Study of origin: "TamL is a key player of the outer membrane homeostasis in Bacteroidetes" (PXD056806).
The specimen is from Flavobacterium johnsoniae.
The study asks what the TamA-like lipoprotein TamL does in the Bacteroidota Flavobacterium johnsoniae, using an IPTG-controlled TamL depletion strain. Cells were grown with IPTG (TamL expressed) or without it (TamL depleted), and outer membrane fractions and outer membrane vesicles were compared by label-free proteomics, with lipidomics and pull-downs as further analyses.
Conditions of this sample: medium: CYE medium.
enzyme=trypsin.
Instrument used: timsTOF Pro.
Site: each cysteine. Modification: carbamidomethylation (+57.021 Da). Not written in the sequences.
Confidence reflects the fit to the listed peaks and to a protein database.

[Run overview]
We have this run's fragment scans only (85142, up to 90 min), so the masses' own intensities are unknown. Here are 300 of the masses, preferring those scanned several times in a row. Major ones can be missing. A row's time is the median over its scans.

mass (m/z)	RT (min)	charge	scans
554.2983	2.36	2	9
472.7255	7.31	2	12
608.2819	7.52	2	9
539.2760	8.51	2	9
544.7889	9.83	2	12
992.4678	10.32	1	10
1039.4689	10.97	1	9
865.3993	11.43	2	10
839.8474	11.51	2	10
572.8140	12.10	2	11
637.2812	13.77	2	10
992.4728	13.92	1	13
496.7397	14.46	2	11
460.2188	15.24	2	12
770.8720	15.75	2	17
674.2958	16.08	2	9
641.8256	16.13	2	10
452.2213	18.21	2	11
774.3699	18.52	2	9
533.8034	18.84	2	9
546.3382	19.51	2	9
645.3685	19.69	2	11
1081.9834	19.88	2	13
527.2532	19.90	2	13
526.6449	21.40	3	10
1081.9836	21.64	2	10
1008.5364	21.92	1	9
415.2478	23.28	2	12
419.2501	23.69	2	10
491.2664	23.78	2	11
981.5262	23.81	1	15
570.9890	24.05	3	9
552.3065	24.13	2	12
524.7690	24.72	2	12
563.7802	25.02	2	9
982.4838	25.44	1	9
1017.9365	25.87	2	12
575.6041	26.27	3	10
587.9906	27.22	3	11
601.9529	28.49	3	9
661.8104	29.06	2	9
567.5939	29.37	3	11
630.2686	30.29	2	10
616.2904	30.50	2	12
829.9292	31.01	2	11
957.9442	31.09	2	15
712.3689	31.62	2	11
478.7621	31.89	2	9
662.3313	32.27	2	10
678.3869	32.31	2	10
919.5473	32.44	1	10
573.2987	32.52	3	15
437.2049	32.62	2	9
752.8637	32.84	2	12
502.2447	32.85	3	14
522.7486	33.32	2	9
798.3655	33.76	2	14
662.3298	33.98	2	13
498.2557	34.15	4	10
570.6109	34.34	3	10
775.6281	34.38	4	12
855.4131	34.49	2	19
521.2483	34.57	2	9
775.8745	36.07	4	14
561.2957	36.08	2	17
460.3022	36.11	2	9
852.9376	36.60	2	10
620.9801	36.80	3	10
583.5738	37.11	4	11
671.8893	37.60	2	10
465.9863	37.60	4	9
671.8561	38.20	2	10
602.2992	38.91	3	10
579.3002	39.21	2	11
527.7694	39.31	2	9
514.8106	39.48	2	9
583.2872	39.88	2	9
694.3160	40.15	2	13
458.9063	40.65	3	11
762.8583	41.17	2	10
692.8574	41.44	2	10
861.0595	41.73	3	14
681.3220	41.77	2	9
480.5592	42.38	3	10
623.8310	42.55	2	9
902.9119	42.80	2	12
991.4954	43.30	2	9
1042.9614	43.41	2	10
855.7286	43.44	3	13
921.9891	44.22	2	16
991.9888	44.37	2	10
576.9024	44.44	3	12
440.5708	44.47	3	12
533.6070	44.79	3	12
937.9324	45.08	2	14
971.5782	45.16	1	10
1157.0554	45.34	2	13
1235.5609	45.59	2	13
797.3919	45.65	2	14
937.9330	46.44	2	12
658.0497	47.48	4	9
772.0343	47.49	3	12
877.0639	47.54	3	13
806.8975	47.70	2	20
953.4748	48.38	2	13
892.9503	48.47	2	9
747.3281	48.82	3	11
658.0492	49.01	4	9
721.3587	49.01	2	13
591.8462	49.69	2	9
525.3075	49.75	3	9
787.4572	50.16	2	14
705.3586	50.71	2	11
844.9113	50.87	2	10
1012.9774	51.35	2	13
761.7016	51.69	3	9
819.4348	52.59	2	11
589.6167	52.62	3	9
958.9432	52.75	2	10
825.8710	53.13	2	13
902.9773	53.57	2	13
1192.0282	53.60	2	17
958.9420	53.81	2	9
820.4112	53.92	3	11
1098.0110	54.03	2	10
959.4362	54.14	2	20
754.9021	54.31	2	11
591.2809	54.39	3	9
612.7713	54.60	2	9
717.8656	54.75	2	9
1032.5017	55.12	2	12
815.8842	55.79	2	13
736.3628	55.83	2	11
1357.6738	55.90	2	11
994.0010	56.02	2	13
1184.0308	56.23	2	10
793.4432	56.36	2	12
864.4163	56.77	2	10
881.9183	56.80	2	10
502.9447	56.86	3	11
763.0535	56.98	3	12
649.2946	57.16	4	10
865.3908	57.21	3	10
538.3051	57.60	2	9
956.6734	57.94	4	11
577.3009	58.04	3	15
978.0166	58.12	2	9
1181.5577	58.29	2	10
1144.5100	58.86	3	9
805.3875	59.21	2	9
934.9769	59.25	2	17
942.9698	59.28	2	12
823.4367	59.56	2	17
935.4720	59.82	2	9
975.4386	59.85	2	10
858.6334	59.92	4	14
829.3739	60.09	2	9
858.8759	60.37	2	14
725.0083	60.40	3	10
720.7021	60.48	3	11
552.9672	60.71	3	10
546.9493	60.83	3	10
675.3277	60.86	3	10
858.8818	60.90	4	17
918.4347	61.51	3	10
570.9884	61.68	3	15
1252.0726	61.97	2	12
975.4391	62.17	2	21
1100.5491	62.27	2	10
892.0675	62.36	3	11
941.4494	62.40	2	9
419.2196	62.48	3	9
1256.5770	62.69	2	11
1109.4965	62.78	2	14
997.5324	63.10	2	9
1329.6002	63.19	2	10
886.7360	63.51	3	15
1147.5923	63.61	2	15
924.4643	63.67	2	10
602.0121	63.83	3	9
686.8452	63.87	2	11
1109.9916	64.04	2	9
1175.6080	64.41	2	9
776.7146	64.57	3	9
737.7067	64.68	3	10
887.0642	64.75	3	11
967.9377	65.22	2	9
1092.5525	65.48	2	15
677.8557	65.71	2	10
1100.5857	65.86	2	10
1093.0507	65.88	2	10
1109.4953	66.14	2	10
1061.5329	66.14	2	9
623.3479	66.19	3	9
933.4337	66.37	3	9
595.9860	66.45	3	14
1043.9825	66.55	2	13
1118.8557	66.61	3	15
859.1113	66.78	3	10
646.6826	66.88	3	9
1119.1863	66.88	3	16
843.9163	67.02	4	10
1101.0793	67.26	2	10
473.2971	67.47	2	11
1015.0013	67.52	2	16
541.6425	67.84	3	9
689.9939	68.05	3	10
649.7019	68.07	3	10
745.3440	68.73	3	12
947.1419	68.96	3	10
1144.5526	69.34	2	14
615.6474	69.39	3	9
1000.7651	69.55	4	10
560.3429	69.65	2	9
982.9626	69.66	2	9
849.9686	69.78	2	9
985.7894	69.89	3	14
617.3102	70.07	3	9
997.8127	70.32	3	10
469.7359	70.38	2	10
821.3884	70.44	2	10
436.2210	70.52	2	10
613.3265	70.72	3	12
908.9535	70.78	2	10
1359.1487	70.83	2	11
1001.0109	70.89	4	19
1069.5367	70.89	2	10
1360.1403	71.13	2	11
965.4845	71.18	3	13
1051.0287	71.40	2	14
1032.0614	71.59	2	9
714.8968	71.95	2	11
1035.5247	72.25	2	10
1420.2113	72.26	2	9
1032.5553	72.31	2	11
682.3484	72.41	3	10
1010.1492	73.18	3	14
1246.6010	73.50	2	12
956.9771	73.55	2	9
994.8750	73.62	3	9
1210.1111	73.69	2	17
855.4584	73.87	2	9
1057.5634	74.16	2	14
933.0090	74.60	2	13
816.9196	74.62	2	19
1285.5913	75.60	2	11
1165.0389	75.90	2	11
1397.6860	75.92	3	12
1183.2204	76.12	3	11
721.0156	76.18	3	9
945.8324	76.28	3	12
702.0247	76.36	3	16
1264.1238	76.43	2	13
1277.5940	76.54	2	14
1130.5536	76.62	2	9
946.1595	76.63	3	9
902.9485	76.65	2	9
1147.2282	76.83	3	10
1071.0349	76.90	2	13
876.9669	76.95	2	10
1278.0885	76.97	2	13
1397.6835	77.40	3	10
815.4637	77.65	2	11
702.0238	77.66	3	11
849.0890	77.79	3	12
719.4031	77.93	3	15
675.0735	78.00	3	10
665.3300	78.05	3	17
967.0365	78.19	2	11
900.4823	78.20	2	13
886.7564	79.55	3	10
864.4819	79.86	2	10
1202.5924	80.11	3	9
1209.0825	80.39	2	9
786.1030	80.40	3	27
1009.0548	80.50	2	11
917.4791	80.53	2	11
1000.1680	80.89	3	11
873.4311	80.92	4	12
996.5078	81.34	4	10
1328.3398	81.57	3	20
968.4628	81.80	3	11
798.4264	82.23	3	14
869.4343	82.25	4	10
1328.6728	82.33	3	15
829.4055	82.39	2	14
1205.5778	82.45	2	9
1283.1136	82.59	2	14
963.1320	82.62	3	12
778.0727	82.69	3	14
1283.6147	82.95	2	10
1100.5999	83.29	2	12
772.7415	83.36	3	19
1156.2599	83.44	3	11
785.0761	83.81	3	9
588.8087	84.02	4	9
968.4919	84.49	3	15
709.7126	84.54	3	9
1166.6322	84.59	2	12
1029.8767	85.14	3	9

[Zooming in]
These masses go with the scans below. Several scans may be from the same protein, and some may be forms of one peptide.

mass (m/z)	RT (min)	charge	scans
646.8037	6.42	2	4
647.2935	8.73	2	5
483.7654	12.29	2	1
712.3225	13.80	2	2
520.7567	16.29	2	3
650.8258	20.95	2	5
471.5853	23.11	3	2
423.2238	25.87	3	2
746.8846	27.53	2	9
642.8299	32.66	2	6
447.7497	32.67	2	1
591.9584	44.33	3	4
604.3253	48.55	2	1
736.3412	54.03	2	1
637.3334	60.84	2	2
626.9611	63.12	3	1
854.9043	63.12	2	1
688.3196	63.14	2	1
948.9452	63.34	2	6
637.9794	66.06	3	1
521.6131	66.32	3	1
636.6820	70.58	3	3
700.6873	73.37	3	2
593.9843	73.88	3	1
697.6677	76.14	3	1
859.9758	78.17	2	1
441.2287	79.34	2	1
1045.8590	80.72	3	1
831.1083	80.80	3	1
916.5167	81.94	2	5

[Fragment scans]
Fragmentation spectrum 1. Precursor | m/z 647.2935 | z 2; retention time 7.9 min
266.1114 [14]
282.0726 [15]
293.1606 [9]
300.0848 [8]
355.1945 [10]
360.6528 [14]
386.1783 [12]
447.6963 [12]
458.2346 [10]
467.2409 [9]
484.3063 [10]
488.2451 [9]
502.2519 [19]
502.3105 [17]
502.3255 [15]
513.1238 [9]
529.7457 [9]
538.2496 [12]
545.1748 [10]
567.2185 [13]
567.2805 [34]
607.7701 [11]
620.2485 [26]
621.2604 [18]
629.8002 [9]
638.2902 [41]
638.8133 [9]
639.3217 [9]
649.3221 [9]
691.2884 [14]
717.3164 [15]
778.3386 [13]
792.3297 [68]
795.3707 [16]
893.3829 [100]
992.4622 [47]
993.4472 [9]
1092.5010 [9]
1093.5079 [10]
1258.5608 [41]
Peak annotations:
620.2485,y5
691.2884,y6 +A
792.3297,y7 +T
893.3829,y8 +T
992.4622,y9 +V
1093.5079,y10 +T
502.2519,b5
538.2496,y10-H2O^2+
638.2902,prec-H2O^2+
Ranking:
1. EATVTTAN(deam)NDEK: about even
2. EATVTTANN(deam)DEK: about even
The site of the modification is ambiguous.

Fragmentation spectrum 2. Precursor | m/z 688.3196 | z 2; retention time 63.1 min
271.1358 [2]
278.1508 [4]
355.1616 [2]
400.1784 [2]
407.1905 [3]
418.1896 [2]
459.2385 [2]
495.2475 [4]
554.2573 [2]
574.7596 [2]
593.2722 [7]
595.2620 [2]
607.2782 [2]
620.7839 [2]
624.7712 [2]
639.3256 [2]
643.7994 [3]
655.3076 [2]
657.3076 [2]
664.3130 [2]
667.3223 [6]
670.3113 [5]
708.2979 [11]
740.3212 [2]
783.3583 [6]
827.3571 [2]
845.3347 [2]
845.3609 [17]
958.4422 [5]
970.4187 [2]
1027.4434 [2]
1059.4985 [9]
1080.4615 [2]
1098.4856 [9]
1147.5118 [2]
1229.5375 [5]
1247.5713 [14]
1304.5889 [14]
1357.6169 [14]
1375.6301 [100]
Peak annotations:
278.1508,y2 +MK
407.1905,y3 +E
593.2722,y4 +W
708.2979,y5 +D
845.3609,y6 +H
958.4422,y7 +L
1059.4985,y8 +T
1247.5713,y10 +TS
1304.5889,y11 +G
418.1896,b5
783.3583,b8 +LHD
1098.4856,b10 +WE
1229.5375,b11 +M
827.3571,y6-H2O
643.7994,y11-H2O^2+
400.1784,b5-H2O
1080.4615,b10-H2O
1375.6301,prec
Ranking:
1. AGTSTLHDWEMK: almost certain

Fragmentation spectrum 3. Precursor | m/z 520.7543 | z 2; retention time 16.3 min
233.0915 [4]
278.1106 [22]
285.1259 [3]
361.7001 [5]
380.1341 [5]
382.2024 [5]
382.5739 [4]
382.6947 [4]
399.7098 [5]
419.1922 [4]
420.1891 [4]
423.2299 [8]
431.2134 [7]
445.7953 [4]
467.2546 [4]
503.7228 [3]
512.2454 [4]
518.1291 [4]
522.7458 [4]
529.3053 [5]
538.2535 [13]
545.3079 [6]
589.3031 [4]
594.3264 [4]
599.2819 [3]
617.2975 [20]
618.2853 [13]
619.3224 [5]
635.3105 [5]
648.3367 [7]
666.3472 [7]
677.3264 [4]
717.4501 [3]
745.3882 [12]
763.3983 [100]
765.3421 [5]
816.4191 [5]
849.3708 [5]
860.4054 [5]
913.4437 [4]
Peak annotations:
423.2299,y3 +FEK
538.2535,y4 +D
666.3472,y5 +K
763.3983,y6 +P
382.2024,y6^2+
278.1106,b2 +YN
618.2853,b5 +PKD
765.3421,b6 +F
648.3367,y5-H2O
745.3882,y6-H2O
860.4054,y7-NH3
512.2454,prec-NH3^2+
Ranking:
1. YNPKDFEK: almost certain

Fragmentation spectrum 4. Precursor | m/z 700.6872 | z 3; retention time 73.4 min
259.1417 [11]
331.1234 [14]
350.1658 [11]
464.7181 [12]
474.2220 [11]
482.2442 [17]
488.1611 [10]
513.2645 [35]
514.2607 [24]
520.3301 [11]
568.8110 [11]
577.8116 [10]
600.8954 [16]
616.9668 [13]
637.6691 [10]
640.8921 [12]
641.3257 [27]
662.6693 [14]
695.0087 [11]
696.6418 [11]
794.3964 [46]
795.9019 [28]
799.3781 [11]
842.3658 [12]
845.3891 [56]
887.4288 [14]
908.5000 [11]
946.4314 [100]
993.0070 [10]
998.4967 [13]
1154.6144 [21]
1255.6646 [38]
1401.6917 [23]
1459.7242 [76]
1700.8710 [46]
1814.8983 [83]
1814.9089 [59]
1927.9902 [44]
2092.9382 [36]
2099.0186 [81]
Peak annotations:
482.2442,y4
845.3891,y7 +FTD
946.4314,y8 +T
1459.7242,y13
794.3964,y14^2+ +Q
1700.8710,y15 +L
1814.9089,y16 +N
1927.9902,y17 +L
993.0070,y18^2+ +G
513.2645,b5
641.3257,b6 +Q
1154.6144,b11
577.8116,b11^2+
1255.6646,b12 +T
464.7181,y8-H2O^2+
568.8110,b11-H2O^2+
695.0087,prec-NH3^3+
Ranking:
1. DGLNLQGTNKITFTDFGMK: almost certain

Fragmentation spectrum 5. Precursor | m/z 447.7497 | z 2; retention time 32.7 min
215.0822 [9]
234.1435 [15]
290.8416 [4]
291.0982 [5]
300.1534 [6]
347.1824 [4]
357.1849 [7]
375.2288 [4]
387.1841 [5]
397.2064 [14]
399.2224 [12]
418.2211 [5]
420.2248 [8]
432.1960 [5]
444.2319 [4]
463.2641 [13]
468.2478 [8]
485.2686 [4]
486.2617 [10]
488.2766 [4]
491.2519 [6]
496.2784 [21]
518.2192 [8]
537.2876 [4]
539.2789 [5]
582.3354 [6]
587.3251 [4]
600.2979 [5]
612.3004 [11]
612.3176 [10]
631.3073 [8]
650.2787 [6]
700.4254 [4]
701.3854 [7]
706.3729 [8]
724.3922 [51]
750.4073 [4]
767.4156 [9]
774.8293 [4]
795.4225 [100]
Peak annotations:
234.1435,y2 +SK
397.2064,y3 +Y
496.2784,y4 +V
724.3922,y6 +ID
795.4225,y7 +A
399.2224,b4
706.3729,y6-H2O
300.1534,int. AID
491.2519,int. IDVY
Ranking:
1. VAIDVYSK: almost certain

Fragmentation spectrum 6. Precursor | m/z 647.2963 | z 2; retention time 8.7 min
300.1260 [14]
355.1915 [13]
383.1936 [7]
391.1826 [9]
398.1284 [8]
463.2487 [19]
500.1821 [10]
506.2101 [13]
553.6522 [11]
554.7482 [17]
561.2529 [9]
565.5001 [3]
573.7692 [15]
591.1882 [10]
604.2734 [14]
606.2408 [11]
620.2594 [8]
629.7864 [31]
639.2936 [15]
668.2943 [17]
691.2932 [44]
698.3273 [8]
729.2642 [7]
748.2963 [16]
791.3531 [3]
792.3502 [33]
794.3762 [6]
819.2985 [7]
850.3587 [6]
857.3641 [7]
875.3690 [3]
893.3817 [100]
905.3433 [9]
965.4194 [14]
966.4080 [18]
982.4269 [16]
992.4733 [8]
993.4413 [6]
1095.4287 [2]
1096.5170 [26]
Peak annotations:
391.1826,y3 +DEK
506.2101,y4 +N(deam)
620.2594,y5 +N
691.2932,y6 +A
792.3502,y7 +T
893.3817,y8 +T
875.3690,y8-H2O
573.7692,y11-H2O^2+
383.1936,b4-H2O
Ranking:
1. EATVTTANN(deam)DEK: highly likely

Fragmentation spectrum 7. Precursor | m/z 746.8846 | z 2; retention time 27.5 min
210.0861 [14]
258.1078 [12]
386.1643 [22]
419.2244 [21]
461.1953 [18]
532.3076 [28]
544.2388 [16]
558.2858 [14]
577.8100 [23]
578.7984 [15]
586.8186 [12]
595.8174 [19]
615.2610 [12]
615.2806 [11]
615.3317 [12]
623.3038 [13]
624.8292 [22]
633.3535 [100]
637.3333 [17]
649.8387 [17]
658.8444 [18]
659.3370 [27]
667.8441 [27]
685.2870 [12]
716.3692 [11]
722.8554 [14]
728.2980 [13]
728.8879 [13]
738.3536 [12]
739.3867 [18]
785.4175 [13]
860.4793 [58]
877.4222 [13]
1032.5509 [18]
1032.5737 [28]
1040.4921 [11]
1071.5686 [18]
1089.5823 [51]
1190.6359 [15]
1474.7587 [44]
Peak annotations:
419.2244,y4
532.3076,y5 +I
633.3535,y6 +T
860.4793,y8 +NL
1032.5737,y10 +TA
1089.5823,y11 +G
1190.6359,y12 +T
595.8174,y12^2+
667.8441,y14^2+ +SG
461.1953,b6
1071.5686,y11-H2O
586.8186,y12-H2O^2+
615.3317,y13-H2O^2+
658.8444,y14-H2O^2+
659.3370,y14-NH3^2+
386.1643,b5-H2O
544.2388,b7-H2O
615.2806,b8-H2O
Ranking:
1. SASGTGTANLTIANSK: almost certain

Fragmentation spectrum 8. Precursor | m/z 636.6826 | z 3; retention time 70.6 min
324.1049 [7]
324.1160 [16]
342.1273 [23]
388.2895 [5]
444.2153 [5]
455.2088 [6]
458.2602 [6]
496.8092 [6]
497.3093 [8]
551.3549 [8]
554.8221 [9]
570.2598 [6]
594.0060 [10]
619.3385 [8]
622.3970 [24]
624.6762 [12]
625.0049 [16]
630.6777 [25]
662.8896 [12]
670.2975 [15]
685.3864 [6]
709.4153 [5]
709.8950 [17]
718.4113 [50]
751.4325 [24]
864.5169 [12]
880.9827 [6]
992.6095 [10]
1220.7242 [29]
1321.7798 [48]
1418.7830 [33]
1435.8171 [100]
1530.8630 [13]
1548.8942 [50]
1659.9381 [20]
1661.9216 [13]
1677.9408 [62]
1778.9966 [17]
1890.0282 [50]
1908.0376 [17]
Peak annotations:
388.2895,y3 +IKK
551.3549,y4 +Y
622.3970,y5 +A
751.4325,y6 +E
864.5169,y7 +L
992.6095,y8 +K
496.8092,y8^2+
1220.7242,y10 +LD
1321.7798,y11 +T
1435.8171,y12 +N
718.4113,y12^2+
1548.8942,y13 +L
1677.9408,y14 +E
1778.9966,y15 +T
1418.7830,y12-NH3
709.4153,y12-H2O^2+
709.8950,y12-NH3^2+
1659.9381,y14-H2O
880.9827,y15-H2O^2+
342.1273,b3-H2O
455.2088,b4-H2O
670.2975,b6-H2O
630.6777,prec-H2O^3+
1908.0376,prec
458.2602,int. TLDK
Ranking:
1. ETELNTLDKLEAYIKK: almost certain

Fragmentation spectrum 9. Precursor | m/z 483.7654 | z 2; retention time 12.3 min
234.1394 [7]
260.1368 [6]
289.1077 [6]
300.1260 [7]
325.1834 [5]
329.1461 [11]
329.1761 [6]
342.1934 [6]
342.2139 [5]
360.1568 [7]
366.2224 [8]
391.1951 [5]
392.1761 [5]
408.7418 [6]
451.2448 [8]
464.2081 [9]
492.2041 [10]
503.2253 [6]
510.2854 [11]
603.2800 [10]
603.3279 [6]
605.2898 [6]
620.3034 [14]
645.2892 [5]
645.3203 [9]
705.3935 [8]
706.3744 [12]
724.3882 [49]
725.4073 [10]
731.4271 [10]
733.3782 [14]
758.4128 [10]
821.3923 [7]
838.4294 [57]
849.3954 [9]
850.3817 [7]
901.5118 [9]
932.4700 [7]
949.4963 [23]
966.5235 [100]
Peak annotations:
510.2854,y4
724.3882,y6 +VD
838.4294,y7 +N
342.2139,b3 +KNV
620.3034,b5 +DY
733.3782,b6 +L
706.3744,y6-H2O
821.3923,y7-NH3
325.1834,b3-NH3
603.2800,b5-NH3
705.3935,a6
966.5235,prec
329.1461,int. NVD
Ranking:
1. KNVDYLSK: almost certain

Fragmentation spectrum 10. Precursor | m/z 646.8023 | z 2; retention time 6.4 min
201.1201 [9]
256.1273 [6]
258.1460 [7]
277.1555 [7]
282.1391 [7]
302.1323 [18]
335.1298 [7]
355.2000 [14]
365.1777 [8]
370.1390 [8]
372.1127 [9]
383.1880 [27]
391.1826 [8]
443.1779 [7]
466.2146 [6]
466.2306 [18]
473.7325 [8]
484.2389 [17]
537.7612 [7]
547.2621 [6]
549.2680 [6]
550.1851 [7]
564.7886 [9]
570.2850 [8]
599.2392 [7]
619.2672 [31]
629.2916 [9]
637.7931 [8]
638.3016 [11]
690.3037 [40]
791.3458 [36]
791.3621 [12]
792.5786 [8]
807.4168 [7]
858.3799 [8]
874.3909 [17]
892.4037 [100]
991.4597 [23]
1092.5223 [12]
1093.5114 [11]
Against scan 6, this peptide measures about 0.99 Da lighter. The peaks in common include scan 6's y3. Shifted by that mass: scan 6's y5 to 619.2672, y6 to 690.3037, y7 to 791.3458, y8 to 892.4037.
Peak annotations:
391.1826,y3 +DEK
619.2672,y5 +NN
690.3037,y6 +A
791.3458,y7 +T
892.4037,y8 +T
991.4597,y9 +V
1092.5223,y10 +T
302.1323,b3 +EAT
258.1460,y2-H2O
874.3909,y8-H2O
537.7612,y10-H2O^2+
383.1880,b4-H2O
484.2389,b5-H2O
637.7931,prec-H2O^2+
Ranking:
1. EATVTTANNDEK: almost certain

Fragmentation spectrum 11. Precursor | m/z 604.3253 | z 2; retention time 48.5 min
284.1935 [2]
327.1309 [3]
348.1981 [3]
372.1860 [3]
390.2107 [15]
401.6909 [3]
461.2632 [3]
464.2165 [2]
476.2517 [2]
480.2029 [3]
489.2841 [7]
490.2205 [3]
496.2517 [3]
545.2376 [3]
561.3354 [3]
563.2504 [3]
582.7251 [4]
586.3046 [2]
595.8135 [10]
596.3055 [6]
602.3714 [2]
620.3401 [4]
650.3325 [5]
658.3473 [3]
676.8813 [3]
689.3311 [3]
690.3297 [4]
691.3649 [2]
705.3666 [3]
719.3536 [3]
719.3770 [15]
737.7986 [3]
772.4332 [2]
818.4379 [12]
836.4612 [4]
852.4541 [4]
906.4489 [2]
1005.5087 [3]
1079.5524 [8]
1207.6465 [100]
Peak annotations:
390.2107,y3 +WGK
489.2841,y4 +V
836.4612,y7 +YIA
476.2517,y8^2+ +D
1079.5524,y10 +GA
372.1860,b4
719.3770,b7 +YIA
818.4379,b8 +V
1005.5087,y9-NH3
595.8135,prec-NH3^2+
1207.6465,prec
Ranking:
1. KGADYIAVWGK: almost certain

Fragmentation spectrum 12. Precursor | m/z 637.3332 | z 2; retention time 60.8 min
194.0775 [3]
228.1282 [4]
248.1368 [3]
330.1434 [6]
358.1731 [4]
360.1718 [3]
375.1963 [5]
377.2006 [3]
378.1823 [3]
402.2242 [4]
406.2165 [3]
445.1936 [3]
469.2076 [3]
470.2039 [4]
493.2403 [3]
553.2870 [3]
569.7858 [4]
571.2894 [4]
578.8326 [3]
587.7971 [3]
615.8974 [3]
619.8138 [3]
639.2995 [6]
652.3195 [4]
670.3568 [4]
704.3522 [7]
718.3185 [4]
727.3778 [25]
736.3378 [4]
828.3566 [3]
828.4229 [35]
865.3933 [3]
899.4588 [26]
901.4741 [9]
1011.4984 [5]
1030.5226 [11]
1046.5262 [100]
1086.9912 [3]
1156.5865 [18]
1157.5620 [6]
Peak annotations:
571.2894,y4
670.3568,y5 +V
727.3778,y6 +G
828.4229,y7 +T
899.4588,y8 +A
1046.5262,y9 +F
587.7971,y10^2+ +Q
375.1963,b3 +VQF
1156.5865,y10-H2O
1157.5620,y10-NH3
358.1731,b3-NH3
Ranking:
1. VQFATGVNYFK: almost certain

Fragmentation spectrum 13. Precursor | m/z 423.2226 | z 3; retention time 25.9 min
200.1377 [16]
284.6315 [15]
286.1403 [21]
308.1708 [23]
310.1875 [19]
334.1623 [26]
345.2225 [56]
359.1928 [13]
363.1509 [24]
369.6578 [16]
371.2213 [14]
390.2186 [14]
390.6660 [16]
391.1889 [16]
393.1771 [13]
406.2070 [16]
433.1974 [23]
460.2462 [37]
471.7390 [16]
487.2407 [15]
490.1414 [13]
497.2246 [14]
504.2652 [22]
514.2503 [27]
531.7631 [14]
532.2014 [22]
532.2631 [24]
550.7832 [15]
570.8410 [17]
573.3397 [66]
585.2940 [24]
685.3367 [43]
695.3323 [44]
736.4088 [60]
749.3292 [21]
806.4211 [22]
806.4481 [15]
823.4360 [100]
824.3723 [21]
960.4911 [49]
Peak annotations:
345.2225,y3 +GLR
460.2462,y4 +D
573.3397,y5 +L
736.4088,y6 +Y
823.4360,y7 +S
960.4911,y8 +H
308.1708,b3 +VAH
532.2631,b5 +HS
695.3323,b6 +Y
471.7390,y8-H2O^2+
514.2503,b5-H2O
504.2652,a5
286.1403,int. LDG
433.1974,int. AHHS
Ranking:
1. VAHHSYLDGLR: almost certain

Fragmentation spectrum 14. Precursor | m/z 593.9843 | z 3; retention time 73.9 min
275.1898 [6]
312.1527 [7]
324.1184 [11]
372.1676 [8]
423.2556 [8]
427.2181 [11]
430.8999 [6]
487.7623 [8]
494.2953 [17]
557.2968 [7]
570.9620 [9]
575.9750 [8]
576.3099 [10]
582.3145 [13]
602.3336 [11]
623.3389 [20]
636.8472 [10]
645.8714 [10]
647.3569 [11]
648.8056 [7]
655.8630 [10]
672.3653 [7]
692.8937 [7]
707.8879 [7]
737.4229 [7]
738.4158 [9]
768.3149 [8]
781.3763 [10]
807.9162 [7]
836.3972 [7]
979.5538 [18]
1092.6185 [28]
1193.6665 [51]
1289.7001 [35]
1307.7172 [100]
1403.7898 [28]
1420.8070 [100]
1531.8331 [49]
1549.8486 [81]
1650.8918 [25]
Relative to scan 8, this peptide measures about 128.09 Da lighter. Shifted by that mass: scan 8's y4 to 423.2556 (y3 here), y5 to 494.2953 (y4 here), y6 to 623.3389 (y5 here), y10 to 1092.6185 (y9 here), y11 to 1193.6665 (y10 here).
Peak annotations:
423.2556,y3 +YIK
494.2953,y4 +A
623.3389,y5 +E
979.5538,y8 +DKL
1092.6185,y9 +L
1193.6665,y10 +T
1307.7172,y11 +N
1420.8070,y12 +L
1549.8486,y13 +E
1650.8918,y14 +T
1289.7001,y11-H2O
1403.7898,y12-NH3
1531.8331,y13-H2O
Ranking:
1. ETELNTLDKLEAYIK: almost certain

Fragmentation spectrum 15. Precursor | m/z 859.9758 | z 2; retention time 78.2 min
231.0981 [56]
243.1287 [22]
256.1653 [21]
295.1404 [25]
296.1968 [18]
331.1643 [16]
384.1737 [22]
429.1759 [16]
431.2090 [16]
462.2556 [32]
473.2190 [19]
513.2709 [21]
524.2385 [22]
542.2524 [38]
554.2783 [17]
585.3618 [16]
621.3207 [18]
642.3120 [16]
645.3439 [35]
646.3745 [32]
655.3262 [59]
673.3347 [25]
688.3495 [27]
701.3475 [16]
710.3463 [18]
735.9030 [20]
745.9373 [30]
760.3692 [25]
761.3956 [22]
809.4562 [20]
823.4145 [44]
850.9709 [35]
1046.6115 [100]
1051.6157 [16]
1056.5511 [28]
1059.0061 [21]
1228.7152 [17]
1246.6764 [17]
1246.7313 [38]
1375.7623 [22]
Peak annotations:
462.2556,y4
646.3745,y6 +LA
1046.6115,y10
1246.7313,y12 +SL
1375.7623,y13 +E
809.4562,y15^2+ +EI
231.0981,b2 +TE
473.2190,b4 +IE
673.3347,b6 +SL
760.3692,b7 +S
1228.7152,y12-H2O
542.2524,b5-H2O
655.3262,b6-H2O
645.3439,a6
850.9709,prec-H2O^2+
Ranking:
1. TEIESLSVTLLAESVK: almost certain

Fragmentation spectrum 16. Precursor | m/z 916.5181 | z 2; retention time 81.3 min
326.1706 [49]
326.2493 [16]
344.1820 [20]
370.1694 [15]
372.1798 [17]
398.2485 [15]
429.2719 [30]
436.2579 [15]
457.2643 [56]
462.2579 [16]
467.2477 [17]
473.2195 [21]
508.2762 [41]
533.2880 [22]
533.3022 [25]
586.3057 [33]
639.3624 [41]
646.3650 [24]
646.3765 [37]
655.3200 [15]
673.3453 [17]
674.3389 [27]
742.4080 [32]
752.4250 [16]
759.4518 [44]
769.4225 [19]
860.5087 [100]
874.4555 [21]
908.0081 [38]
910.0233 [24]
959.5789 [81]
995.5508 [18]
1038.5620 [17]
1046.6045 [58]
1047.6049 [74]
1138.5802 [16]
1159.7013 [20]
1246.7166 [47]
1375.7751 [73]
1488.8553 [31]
Compared with scan 15, this peptide measures about 113.08 Da heavier. Shared peaks include that scan's y4, y6, y10, y12 and y13. Shifted by that mass: scan 15's b2 to 344.1820 (b3 here), b4 to 586.3057 (b5 here).
Peak annotations:
462.2579,y4
533.2880,y5 +A
646.3765,y6 +L
759.4518,y7 +L
860.5087,y8 +T
959.5789,y9 +V
1046.6045,y10 +S
1159.7013,y11 +L
1246.7166,y12 +S
1375.7751,y13 +E
1488.8553,y14 +I
344.1820,b3 +LTE
457.2643,b4 +I
586.3057,b5 +E
673.3453,b6 +S
326.1706,b3-H2O
655.3200,b6-H2O
429.2719,a4
908.0081,prec-NH3^2+
1047.6049,y10 M+1
Ranking:
1. LTEIESLSVTLLAESVK: almost certain

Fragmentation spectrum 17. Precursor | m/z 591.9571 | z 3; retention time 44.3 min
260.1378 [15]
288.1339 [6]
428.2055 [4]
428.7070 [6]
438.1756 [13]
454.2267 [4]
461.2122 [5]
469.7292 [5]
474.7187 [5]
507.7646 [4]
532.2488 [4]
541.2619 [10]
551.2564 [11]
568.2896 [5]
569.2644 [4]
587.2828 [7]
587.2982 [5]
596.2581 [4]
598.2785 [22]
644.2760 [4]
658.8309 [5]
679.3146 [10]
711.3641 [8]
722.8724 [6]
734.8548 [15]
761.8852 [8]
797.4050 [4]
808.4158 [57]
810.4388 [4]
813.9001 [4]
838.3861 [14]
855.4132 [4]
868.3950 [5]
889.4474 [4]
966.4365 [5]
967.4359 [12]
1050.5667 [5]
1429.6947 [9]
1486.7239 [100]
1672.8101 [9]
Peak annotations:
454.2267,y4
541.2619,y5 +S
598.2785,y6 +G
711.3641,y7 +L
808.4158,y8 +P
1429.6947,y14
1486.7239,y15 +G
1672.8101,y16 +W
288.1339,b2 +TW
596.2581,b6
838.3861,b8 +EI
966.4365,b9 +Q
532.2488,b10^2+ +P
734.8548,y15-H2O^2+
474.7187,b9-H2O^2+
260.1378,a2
Ranking:
1. TWGGGHEIQPLGSSYGK: almost certain

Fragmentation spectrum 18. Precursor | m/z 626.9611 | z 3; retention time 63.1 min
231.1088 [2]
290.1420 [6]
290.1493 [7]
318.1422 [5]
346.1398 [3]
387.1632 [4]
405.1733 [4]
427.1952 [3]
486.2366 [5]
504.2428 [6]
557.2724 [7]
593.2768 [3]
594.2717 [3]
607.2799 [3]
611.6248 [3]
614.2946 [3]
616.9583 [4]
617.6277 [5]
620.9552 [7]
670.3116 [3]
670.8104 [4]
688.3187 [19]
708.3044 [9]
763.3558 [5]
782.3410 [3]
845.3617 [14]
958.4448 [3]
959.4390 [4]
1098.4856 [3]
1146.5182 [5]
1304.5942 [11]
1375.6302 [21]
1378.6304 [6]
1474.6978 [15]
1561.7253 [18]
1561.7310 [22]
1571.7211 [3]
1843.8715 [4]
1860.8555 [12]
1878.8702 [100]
Peak annotations:
593.2768,y4
708.3044,y5 +D
845.3617,y6 +H
958.4448,y7 +L
1146.5182,y9 +ST
1304.5942,y11 +GT
1375.6302,y12 +A
688.3187,y12^2+
1474.6978,y13 +V
1561.7310,y14 +S
318.1422,b3 +ST(-h2o)F
405.1733,b4 +S
504.2428,b5 +V
346.1398,y5-NH3^2+
387.1632,b4-H2O
486.2366,b5-H2O
557.2724,b6-H2O
614.2946,b7-H2O
290.1493,a3
620.9552,prec-H2O^3+
1878.8702,prec
Ranking:
1. ST(-h2o)FSVAGTSTLHDWEMK: about even
2. S(-h2o)TFSVAGTSTLHDWEMK: less likely
3. STFS(-h2o)VAGTSTLHDWEMK: less likely
The site of the modification is ambiguous.

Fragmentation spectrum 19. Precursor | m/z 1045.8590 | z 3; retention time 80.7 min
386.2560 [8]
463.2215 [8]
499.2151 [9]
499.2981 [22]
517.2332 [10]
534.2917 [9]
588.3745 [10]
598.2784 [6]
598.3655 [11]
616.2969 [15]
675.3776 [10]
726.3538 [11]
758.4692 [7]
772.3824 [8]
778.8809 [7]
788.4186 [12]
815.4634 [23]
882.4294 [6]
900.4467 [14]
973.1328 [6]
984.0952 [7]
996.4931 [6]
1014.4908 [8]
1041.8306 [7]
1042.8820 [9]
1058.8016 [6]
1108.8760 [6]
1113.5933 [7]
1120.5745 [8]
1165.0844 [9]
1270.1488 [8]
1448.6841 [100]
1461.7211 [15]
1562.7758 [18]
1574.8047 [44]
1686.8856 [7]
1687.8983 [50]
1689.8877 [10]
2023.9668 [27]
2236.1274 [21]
Peak annotations:
588.3745,y5
758.4692,y7 +GI
1120.5745,y10 +DCS
1448.6841,y13 +PCA
2023.9668,y18
2236.1274,y20 +LV
517.2332,b5
616.2969,b6 +V
900.4467,b9 +ANV
1461.7211,b14
1574.8047,b15 +L
1687.8983,b16 +L
772.3824,y14-H2O^2+
499.2151,b5-H2O
598.2784,b6-H2O
882.4294,b9-H2O
996.4931,b10-NH3
463.2215,int. YEGL
Ranking:
1. TENTAVANVLVYEGLLPCADCSGIQTVLK: highly likely

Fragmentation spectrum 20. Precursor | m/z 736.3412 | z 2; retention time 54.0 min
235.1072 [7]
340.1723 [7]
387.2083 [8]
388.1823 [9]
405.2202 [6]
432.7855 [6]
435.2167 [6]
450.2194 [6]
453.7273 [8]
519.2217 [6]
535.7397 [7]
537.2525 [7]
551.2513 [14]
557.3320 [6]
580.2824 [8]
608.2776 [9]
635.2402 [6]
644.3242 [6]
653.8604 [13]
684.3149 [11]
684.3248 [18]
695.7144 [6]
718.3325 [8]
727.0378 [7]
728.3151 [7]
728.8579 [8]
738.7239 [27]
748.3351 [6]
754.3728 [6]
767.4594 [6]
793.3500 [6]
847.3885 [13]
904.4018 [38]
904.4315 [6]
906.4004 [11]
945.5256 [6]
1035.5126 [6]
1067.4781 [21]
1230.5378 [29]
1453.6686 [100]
Peak annotations:
450.2194,y4
537.2525,y5 +S
684.3248,y6 +F
847.3885,y7 +Y
904.4018,y8 +G
1067.4781,y9 +Y
1230.5378,y10 +Y
405.2202,b3 +QIY
387.2083,b3-H2O
388.1823,b3-NH3
551.2513,b4-NH3
608.2776,b5-NH3
Ranking:
1. QIYYGYFSSDTK: almost certain

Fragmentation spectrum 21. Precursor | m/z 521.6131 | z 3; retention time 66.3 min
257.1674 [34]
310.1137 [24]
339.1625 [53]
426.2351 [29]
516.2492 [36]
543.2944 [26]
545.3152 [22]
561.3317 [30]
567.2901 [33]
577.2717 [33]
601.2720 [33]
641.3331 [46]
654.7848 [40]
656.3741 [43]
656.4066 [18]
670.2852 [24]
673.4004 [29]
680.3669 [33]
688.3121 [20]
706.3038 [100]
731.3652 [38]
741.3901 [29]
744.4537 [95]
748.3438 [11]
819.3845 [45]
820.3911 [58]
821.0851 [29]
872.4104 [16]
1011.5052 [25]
Peak annotations:
577.2717,y5
706.3038,y6 +E
819.3845,y7 +I
673.4004,b6
744.4537,b7 +A
872.4104,y8-H2O
543.2944,b5-NH3
656.3741,b6-NH3
Ranking:
1. LKGFNLAIEDMSPK: highly likely

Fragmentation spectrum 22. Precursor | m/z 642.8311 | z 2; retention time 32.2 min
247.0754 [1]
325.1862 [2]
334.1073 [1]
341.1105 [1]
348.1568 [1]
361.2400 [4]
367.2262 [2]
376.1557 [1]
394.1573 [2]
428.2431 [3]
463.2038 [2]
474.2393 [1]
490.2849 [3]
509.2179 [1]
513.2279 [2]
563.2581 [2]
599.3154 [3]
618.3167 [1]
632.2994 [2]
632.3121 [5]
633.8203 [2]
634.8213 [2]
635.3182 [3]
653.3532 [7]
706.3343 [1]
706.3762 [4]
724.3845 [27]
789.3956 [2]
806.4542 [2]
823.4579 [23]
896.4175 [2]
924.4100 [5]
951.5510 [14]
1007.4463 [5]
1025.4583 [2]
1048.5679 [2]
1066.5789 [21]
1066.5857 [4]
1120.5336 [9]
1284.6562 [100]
Peak annotations:
361.2400,y3 +TLK
490.2849,y4 +E
653.3532,y5 +Y
724.3845,y6 +A
823.4579,y7 +V
951.5510,y8 +K
1066.5789,y9 +D
599.3154,y10^2+ +M
334.1073,b3 +SMD
632.3121,b6 +KVA
924.4100,b8 +YE
1025.4583,b9 +T
513.2279,b9^2+
706.3762,y6-H2O
1048.5679,y9-H2O
1007.4463,b9-H2O
1120.5336,b10-H2O
896.4175,a8
633.8203,prec-H2O^2+
1284.6562,prec
247.0754,int. MD
474.2393,int. MDKV
Ranking:
1. SMDKVAYETLK: almost certain

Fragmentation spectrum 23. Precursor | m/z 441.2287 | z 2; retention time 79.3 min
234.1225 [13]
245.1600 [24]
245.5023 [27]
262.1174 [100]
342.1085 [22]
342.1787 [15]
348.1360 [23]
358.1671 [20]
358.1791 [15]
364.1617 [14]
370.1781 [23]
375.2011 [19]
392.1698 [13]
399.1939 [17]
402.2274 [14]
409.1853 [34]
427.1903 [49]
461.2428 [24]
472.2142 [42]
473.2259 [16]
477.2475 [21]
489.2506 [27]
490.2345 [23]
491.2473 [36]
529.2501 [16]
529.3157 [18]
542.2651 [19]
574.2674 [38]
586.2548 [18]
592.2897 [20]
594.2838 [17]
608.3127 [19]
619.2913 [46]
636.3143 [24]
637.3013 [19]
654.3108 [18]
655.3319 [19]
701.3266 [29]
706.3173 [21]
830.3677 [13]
Peak annotations:
262.1174,b2 +FN
375.2011,b3 +L
489.2506,b4 +N
636.3143,b5 +F
490.2345,y4-NH3
358.1791,b3-NH3
472.2142,b4-NH3
619.2913,b5-NH3
234.1225,a2
342.1787,int. NLN
Ranking:
1. FNLNFNL: highly likely

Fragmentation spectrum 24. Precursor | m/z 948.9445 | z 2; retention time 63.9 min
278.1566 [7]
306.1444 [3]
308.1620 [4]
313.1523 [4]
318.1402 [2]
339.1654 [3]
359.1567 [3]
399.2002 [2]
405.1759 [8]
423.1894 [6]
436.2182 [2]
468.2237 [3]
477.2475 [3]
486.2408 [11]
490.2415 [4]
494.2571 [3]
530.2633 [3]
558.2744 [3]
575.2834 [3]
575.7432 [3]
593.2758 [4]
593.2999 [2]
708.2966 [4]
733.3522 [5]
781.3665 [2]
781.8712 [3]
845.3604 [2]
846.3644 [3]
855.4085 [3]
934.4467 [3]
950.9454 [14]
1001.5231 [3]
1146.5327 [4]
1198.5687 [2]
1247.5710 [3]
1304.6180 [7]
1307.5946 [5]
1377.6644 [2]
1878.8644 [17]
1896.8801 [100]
Against scan 2, this peptide measures about 521.25 Da heavier. Recurring here: scan 2's y2, y4, y5, y6 and y10. Shifted by that mass: scan 2's b8 to 1304.6180 (b13 here).
Peak annotations:
278.1566,y2 +MK
593.2758,y4 +WE
708.2966,y5 +D
845.3604,y6 +H
1146.5327,y9 +STL
1247.5710,y10 +T
781.3665,y14^2+
423.1894,b4
593.2999,b6 +VA
1304.6180,b13
318.1402,b3-H2O
405.1759,b4-H2O
575.2834,b6-H2O
733.3522,b8-H2O
308.1620,a3
1896.8801,prec
781.8712,y14^2+ M+1
Ranking:
1. STFSVAGTSTLHDWEMK: almost certain

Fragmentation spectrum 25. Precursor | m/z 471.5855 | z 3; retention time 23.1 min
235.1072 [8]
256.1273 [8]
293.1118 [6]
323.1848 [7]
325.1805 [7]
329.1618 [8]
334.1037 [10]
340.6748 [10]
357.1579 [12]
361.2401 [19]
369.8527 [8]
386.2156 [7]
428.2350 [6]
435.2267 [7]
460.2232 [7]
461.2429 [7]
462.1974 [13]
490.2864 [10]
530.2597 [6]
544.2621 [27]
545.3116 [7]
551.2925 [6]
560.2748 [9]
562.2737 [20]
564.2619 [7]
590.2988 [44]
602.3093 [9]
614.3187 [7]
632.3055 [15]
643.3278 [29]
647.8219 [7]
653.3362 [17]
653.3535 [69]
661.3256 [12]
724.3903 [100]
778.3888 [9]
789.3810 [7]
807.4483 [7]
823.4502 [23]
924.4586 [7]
Relative to scan 22, the neutral mass is about 128.09 Da heavier. Recurring here: that scan's y3, y4, y5, y6 and y7. Moved by the same mass: that scan's b3 to 462.1974 (b4 here).
Peak annotations:
361.2401,y3 +TLK
490.2864,y4 +E
653.3535,y5 +Y
724.3903,y6 +A
823.4502,y7 +V
462.1974,b4
590.2988,b5 +K
329.1618,b3-H2O
235.1072,int. AY
293.1118,int. YE
334.1037,int. SMD
Ranking:
1. KSMDKVAYETLK: almost certain

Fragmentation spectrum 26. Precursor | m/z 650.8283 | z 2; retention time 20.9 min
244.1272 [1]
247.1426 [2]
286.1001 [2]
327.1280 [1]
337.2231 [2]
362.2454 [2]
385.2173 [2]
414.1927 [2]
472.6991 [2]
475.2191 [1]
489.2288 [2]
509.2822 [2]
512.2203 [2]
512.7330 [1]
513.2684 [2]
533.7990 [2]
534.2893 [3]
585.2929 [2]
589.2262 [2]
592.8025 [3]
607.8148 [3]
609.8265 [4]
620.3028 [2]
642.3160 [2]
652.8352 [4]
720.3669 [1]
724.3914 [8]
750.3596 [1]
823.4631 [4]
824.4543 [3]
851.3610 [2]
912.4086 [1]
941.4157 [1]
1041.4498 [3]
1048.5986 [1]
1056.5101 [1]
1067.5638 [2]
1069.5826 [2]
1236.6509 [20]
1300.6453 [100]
Compared with scan 22, the neutral mass is about 15.99 Da heavier. The peaks in common include scan 22's y6 and y7. Moved by the same mass: that scan's b9 to 1041.4498.
Peak annotations:
724.3914,y6
823.4631,y7 +V
533.7990,y9^2+ +DK
1041.4498,b9
513.2684,b5-CH4SO
512.2203,b9-H2O^2+
642.3160,prec-NH3^2+
1300.6453,prec
Ranking:
1. SM(ox)DKVAYETLK: highly likely

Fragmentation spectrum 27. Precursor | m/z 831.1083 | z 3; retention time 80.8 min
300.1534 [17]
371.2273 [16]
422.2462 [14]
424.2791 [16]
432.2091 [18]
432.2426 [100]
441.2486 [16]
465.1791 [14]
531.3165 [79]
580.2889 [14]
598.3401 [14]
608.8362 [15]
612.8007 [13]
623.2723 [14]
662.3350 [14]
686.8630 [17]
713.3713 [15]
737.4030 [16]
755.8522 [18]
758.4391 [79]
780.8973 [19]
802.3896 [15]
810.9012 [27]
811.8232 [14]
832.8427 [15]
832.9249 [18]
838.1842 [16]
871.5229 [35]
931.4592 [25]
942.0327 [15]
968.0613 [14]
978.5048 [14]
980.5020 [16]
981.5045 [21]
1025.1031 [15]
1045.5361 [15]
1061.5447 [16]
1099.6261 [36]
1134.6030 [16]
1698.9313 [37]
Peak annotations:
432.2426,y4
531.3165,y5 +V
758.4391,y7 +NI
871.5229,y8 +I
1099.6261,y10 +DL
371.2273,b4
978.5048,y19-H2O^2+
Ranking:
1. VISAFSGPADVNSFDLINIVPSTK: highly likely

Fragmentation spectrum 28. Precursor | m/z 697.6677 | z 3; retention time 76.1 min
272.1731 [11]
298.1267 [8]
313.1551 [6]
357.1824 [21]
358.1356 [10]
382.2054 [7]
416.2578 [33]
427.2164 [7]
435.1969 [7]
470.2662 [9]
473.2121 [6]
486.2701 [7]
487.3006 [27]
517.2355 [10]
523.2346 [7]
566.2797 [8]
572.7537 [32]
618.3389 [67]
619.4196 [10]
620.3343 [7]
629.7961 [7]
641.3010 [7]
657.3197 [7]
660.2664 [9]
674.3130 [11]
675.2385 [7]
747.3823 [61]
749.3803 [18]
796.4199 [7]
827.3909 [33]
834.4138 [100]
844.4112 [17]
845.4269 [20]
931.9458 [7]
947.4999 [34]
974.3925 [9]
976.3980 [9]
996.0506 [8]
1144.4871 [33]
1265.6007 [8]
Peak annotations:
416.2578,y3 +QIR
487.3006,y4 +A
618.3389,y5 +M
747.3823,y6 +E
834.4138,y7 +S
947.4999,y8 +L
357.1824,b4
470.2662,b5 +L
827.3909,b8 +QND
1144.4871,b11 +MGE
358.1356,int. QND
Ranking:
1. AVADLQNDMGELSEMAQIR: almost certain

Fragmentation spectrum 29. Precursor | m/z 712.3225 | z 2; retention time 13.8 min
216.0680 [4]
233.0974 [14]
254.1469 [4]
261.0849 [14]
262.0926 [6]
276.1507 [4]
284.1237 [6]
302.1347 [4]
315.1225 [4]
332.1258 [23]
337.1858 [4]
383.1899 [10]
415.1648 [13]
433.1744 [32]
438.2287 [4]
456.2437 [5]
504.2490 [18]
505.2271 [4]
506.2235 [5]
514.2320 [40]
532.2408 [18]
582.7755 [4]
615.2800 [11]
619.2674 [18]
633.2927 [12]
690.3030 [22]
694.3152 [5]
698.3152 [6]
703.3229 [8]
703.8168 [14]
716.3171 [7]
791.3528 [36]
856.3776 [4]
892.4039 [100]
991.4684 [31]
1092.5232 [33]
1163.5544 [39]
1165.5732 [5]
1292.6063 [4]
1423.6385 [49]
Against scan 10, this peptide measures about 131.04 Da heavier. Recurring here: that scan's y5, y6, y7, y8, y9 and y10. Shifted by that mass: scan 10's b3 to 433.1744 (b4 here).
Peak annotations:
276.1507,y2 +EK
505.2271,y4 +ND
619.2674,y5 +N
690.3030,y6 +A
791.3528,y7 +T
892.4039,y8 +T
991.4684,y9 +V
1092.5232,y10 +T
1163.5544,y11 +A
1292.6063,y12 +E
332.1258,b3 +MEA
433.1744,b4 +T
532.2408,b5 +V
633.2927,b6 +T
415.1648,b4-H2O
514.2320,b5-H2O
615.2800,b6-H2O
716.3171,b7-H2O
233.0974,a2
504.2490,a5
703.3229,prec-H2O^2+
703.8168,prec-NH3^2+
1423.6385,prec
284.1237,int. EAT-H2O
302.1347,int. EAT
Ranking:
1. MEATVTTANNDEK: almost certain

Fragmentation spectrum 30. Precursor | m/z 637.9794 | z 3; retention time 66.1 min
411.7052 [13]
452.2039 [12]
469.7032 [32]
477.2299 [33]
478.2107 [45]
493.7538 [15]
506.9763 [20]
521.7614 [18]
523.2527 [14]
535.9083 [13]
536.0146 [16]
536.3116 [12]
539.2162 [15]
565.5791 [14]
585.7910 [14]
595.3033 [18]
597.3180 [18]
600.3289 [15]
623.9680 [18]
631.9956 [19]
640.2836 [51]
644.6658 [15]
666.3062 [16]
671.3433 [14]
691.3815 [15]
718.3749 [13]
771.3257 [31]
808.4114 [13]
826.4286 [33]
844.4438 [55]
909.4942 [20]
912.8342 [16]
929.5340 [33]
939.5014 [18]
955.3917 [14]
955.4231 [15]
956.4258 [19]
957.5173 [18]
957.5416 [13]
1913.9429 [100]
Peak annotations:
477.2299,y4
640.2836,y5 +Y
771.3257,y6 +M
955.4231,y8 +PS
478.2107,y8^2+
844.4438,b8
957.5173,b9 +I
469.7032,y8-NH3^2+
826.4286,b8-H2O
939.5014,b9-H2O
929.5340,a9
Ranking:
1. KTGIEIDSIPSMYGMNR: highly likely

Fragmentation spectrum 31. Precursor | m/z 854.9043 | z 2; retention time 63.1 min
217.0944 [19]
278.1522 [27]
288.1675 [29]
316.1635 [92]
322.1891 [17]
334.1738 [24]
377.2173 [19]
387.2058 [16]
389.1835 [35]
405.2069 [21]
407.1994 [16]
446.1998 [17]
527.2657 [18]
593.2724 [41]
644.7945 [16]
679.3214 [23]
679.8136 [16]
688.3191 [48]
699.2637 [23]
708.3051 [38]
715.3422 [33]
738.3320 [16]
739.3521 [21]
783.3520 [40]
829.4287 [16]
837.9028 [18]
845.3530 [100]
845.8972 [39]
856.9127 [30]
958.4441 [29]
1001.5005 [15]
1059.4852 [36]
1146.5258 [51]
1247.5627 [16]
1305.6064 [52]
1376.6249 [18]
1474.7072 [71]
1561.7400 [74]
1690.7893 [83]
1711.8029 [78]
Against scan 24, the neutral mass is about 188.08 Da lighter. Recurring here: that scan's y2, y4, y5, y6, y9 and y10.
Peak annotations:
278.1522,y2 +MK
407.1994,y3 +E
593.2724,y4 +W
708.3051,y5 +D
845.3530,y6 +H
958.4441,y7 +L
1059.4852,y8 +T
1146.5258,y9 +S
1247.5627,y10 +T
688.3191,y12^2+ +AG
1474.7072,y13 +V
1561.7400,y14 +S
334.1738,b3 +FSV
405.2069,b4 +A
1001.5005,b10
389.1835,y3-H2O
679.3214,y12-H2O^2+
679.8136,y12-NH3^2+
217.0944,b2-H2O
316.1635,b3-H2O
387.2058,b4-H2O
377.2173,a4
845.8972,prec-H2O^2+
Ranking:
1. FSVAGTSTLHDWEMK: almost certain

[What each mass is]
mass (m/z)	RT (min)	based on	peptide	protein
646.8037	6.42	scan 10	EATVTTANNDEK	Cytochrome c oxidase, subunit III (A5FJD2)
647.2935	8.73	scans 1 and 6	EATVTTANN(deam)DEK	Cytochrome c oxidase, subunit III (A5FJD2)
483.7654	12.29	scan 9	KNVDYLSK	Aromatic amino acid hydroxylase (A5FIM7)
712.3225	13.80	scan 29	MEATVTTANNDEK	Cytochrome c oxidase, subunit III (A5FJD2)
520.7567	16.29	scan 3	YNPKDFEK	DUF4861 domain-containing protein (A5FF84)
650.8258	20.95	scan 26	SM(ox)DKVAYETLK	Lipid/polyisoprenoid-binding YceI-like domain-containing protein (A5FJ04)
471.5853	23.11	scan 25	KSMDKVAYETLK	Lipid/polyisoprenoid-binding YceI-like domain-containing protein (A5FJ04)
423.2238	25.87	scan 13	VAHHSYLDGLR	Aromatic amino acid hydroxylase (A5FIM7)
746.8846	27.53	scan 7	SASGTGTANLTIANSK	Lipid/polyisoprenoid-binding YceI-like domain-containing protein (A5FJ04)
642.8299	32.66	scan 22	SMDKVAYETLK	Lipid/polyisoprenoid-binding YceI-like domain-containing protein (A5FJ04)
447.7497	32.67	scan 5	VAIDVYSK	DUF4861 domain-containing protein (A5FF84)
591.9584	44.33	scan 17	TWGGGHEIQPLGSSYGK	Cytochrome c oxidase, subunit III (A5FJD2)
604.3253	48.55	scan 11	KGADYIAVWGK	DUF4861 domain-containing protein (A5FF84)
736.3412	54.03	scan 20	QIYYGYFSSDTK	Hypothetical lipoprotein (A5FC53)
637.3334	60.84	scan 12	VQFATGVNYFK	DUF4861 domain-containing protein (A5FF84)
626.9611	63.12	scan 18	ST(-h2o)FSVAGTSTLHDWEMK (site uncertain)	Lipid/polyisoprenoid-binding YceI-like domain-containing protein (A5FJ04)
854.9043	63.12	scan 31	FSVAGTSTLHDWEMK	Lipid/polyisoprenoid-binding YceI-like domain-containing protein (A5FJ04)
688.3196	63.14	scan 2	AGTSTLHDWEMK	Lipid/polyisoprenoid-binding YceI-like domain-containing protein (A5FJ04)
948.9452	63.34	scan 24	STFSVAGTSTLHDWEMK	Lipid/polyisoprenoid-binding YceI-like domain-containing protein (A5FJ04)
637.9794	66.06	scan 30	KTGIEIDSIPSMYGMNR	Aromatic amino acid hydroxylase (A5FIM7)
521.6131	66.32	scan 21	LKGFNLAIEDMSPK	Aromatic amino acid hydroxylase (A5FIM7)
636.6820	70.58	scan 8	ETELNTLDKLEAYIKK	DUF4861 domain-containing protein (A5FF84)
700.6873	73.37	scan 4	DGLNLQGTNKITFTDFGMK	Lipid/polyisoprenoid-binding YceI-like domain-containing protein (A5FJ04)
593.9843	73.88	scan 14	ETELNTLDKLEAYIK	DUF4861 domain-containing protein (A5FF84)
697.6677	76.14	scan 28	AVADLQNDMGELSEMAQIR	Aromatic amino acid hydroxylase (A5FIM7)
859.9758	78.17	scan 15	TEIESLSVTLLAESVK	Lipid/polyisoprenoid-binding YceI-like domain-containing protein (A5FJ04)
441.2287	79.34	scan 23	FNLNFNL	Lipid/polyisoprenoid-binding YceI-like domain-containing protein (A5FJ04)
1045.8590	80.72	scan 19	TENTAVANVLVYEGLLPCADCSGIQTVLK	Hypothetical lipoprotein (A5FC53)
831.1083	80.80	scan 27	VISAFSGPADVNSFDLINIVPSTK	Aromatic amino acid hydroxylase (A5FIM7)
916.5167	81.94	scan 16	LTEIESLSVTLLAESVK	Lipid/polyisoprenoid-binding YceI-like domain-containing protein (A5FJ04)

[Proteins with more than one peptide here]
- Scans 1, 6, 10, 17 and 29: 3 peptides of Cytochrome c oxidase, subunit III (Fjoh_1660, A5FJD2). These scans cover residues 1-30 of its 328 residues.
- Scans 2, 4, 7, 15, 16, 18, 22, 23, 24, 25, 26 and 31: 10 peptides of Lipid/polyisoprenoid-binding YceI-like domain-containing protein (Fjoh_1780, A5FJ04). These scans cover residues 37-86, 90-101, 149-167 and 186-192 of its 192 residues.
- Scans 3, 5, 8, 11, 12 and 14: 6 peptides of DUF4861 domain-containing protein (Fjoh_3122, A5FF84). These scans cover residues 71-78, 188-198, 204-214, 232-239 and 268-283 of its 283 residues.
- Scans 9, 13, 21, 27, 28 and 30: 6 peptides of Aromatic amino acid hydroxylase (Fjoh_1902, A5FIM7). These scans cover residues 44-79, 195-213, 377-390 and 461-484 of its 585 residues.
- Scans 19 and 20: 2 peptides of Hypothetical lipoprotein (Fjoh_4206, A5FC53). These scans cover residues 38-66 and 126-137 of its 161 residues.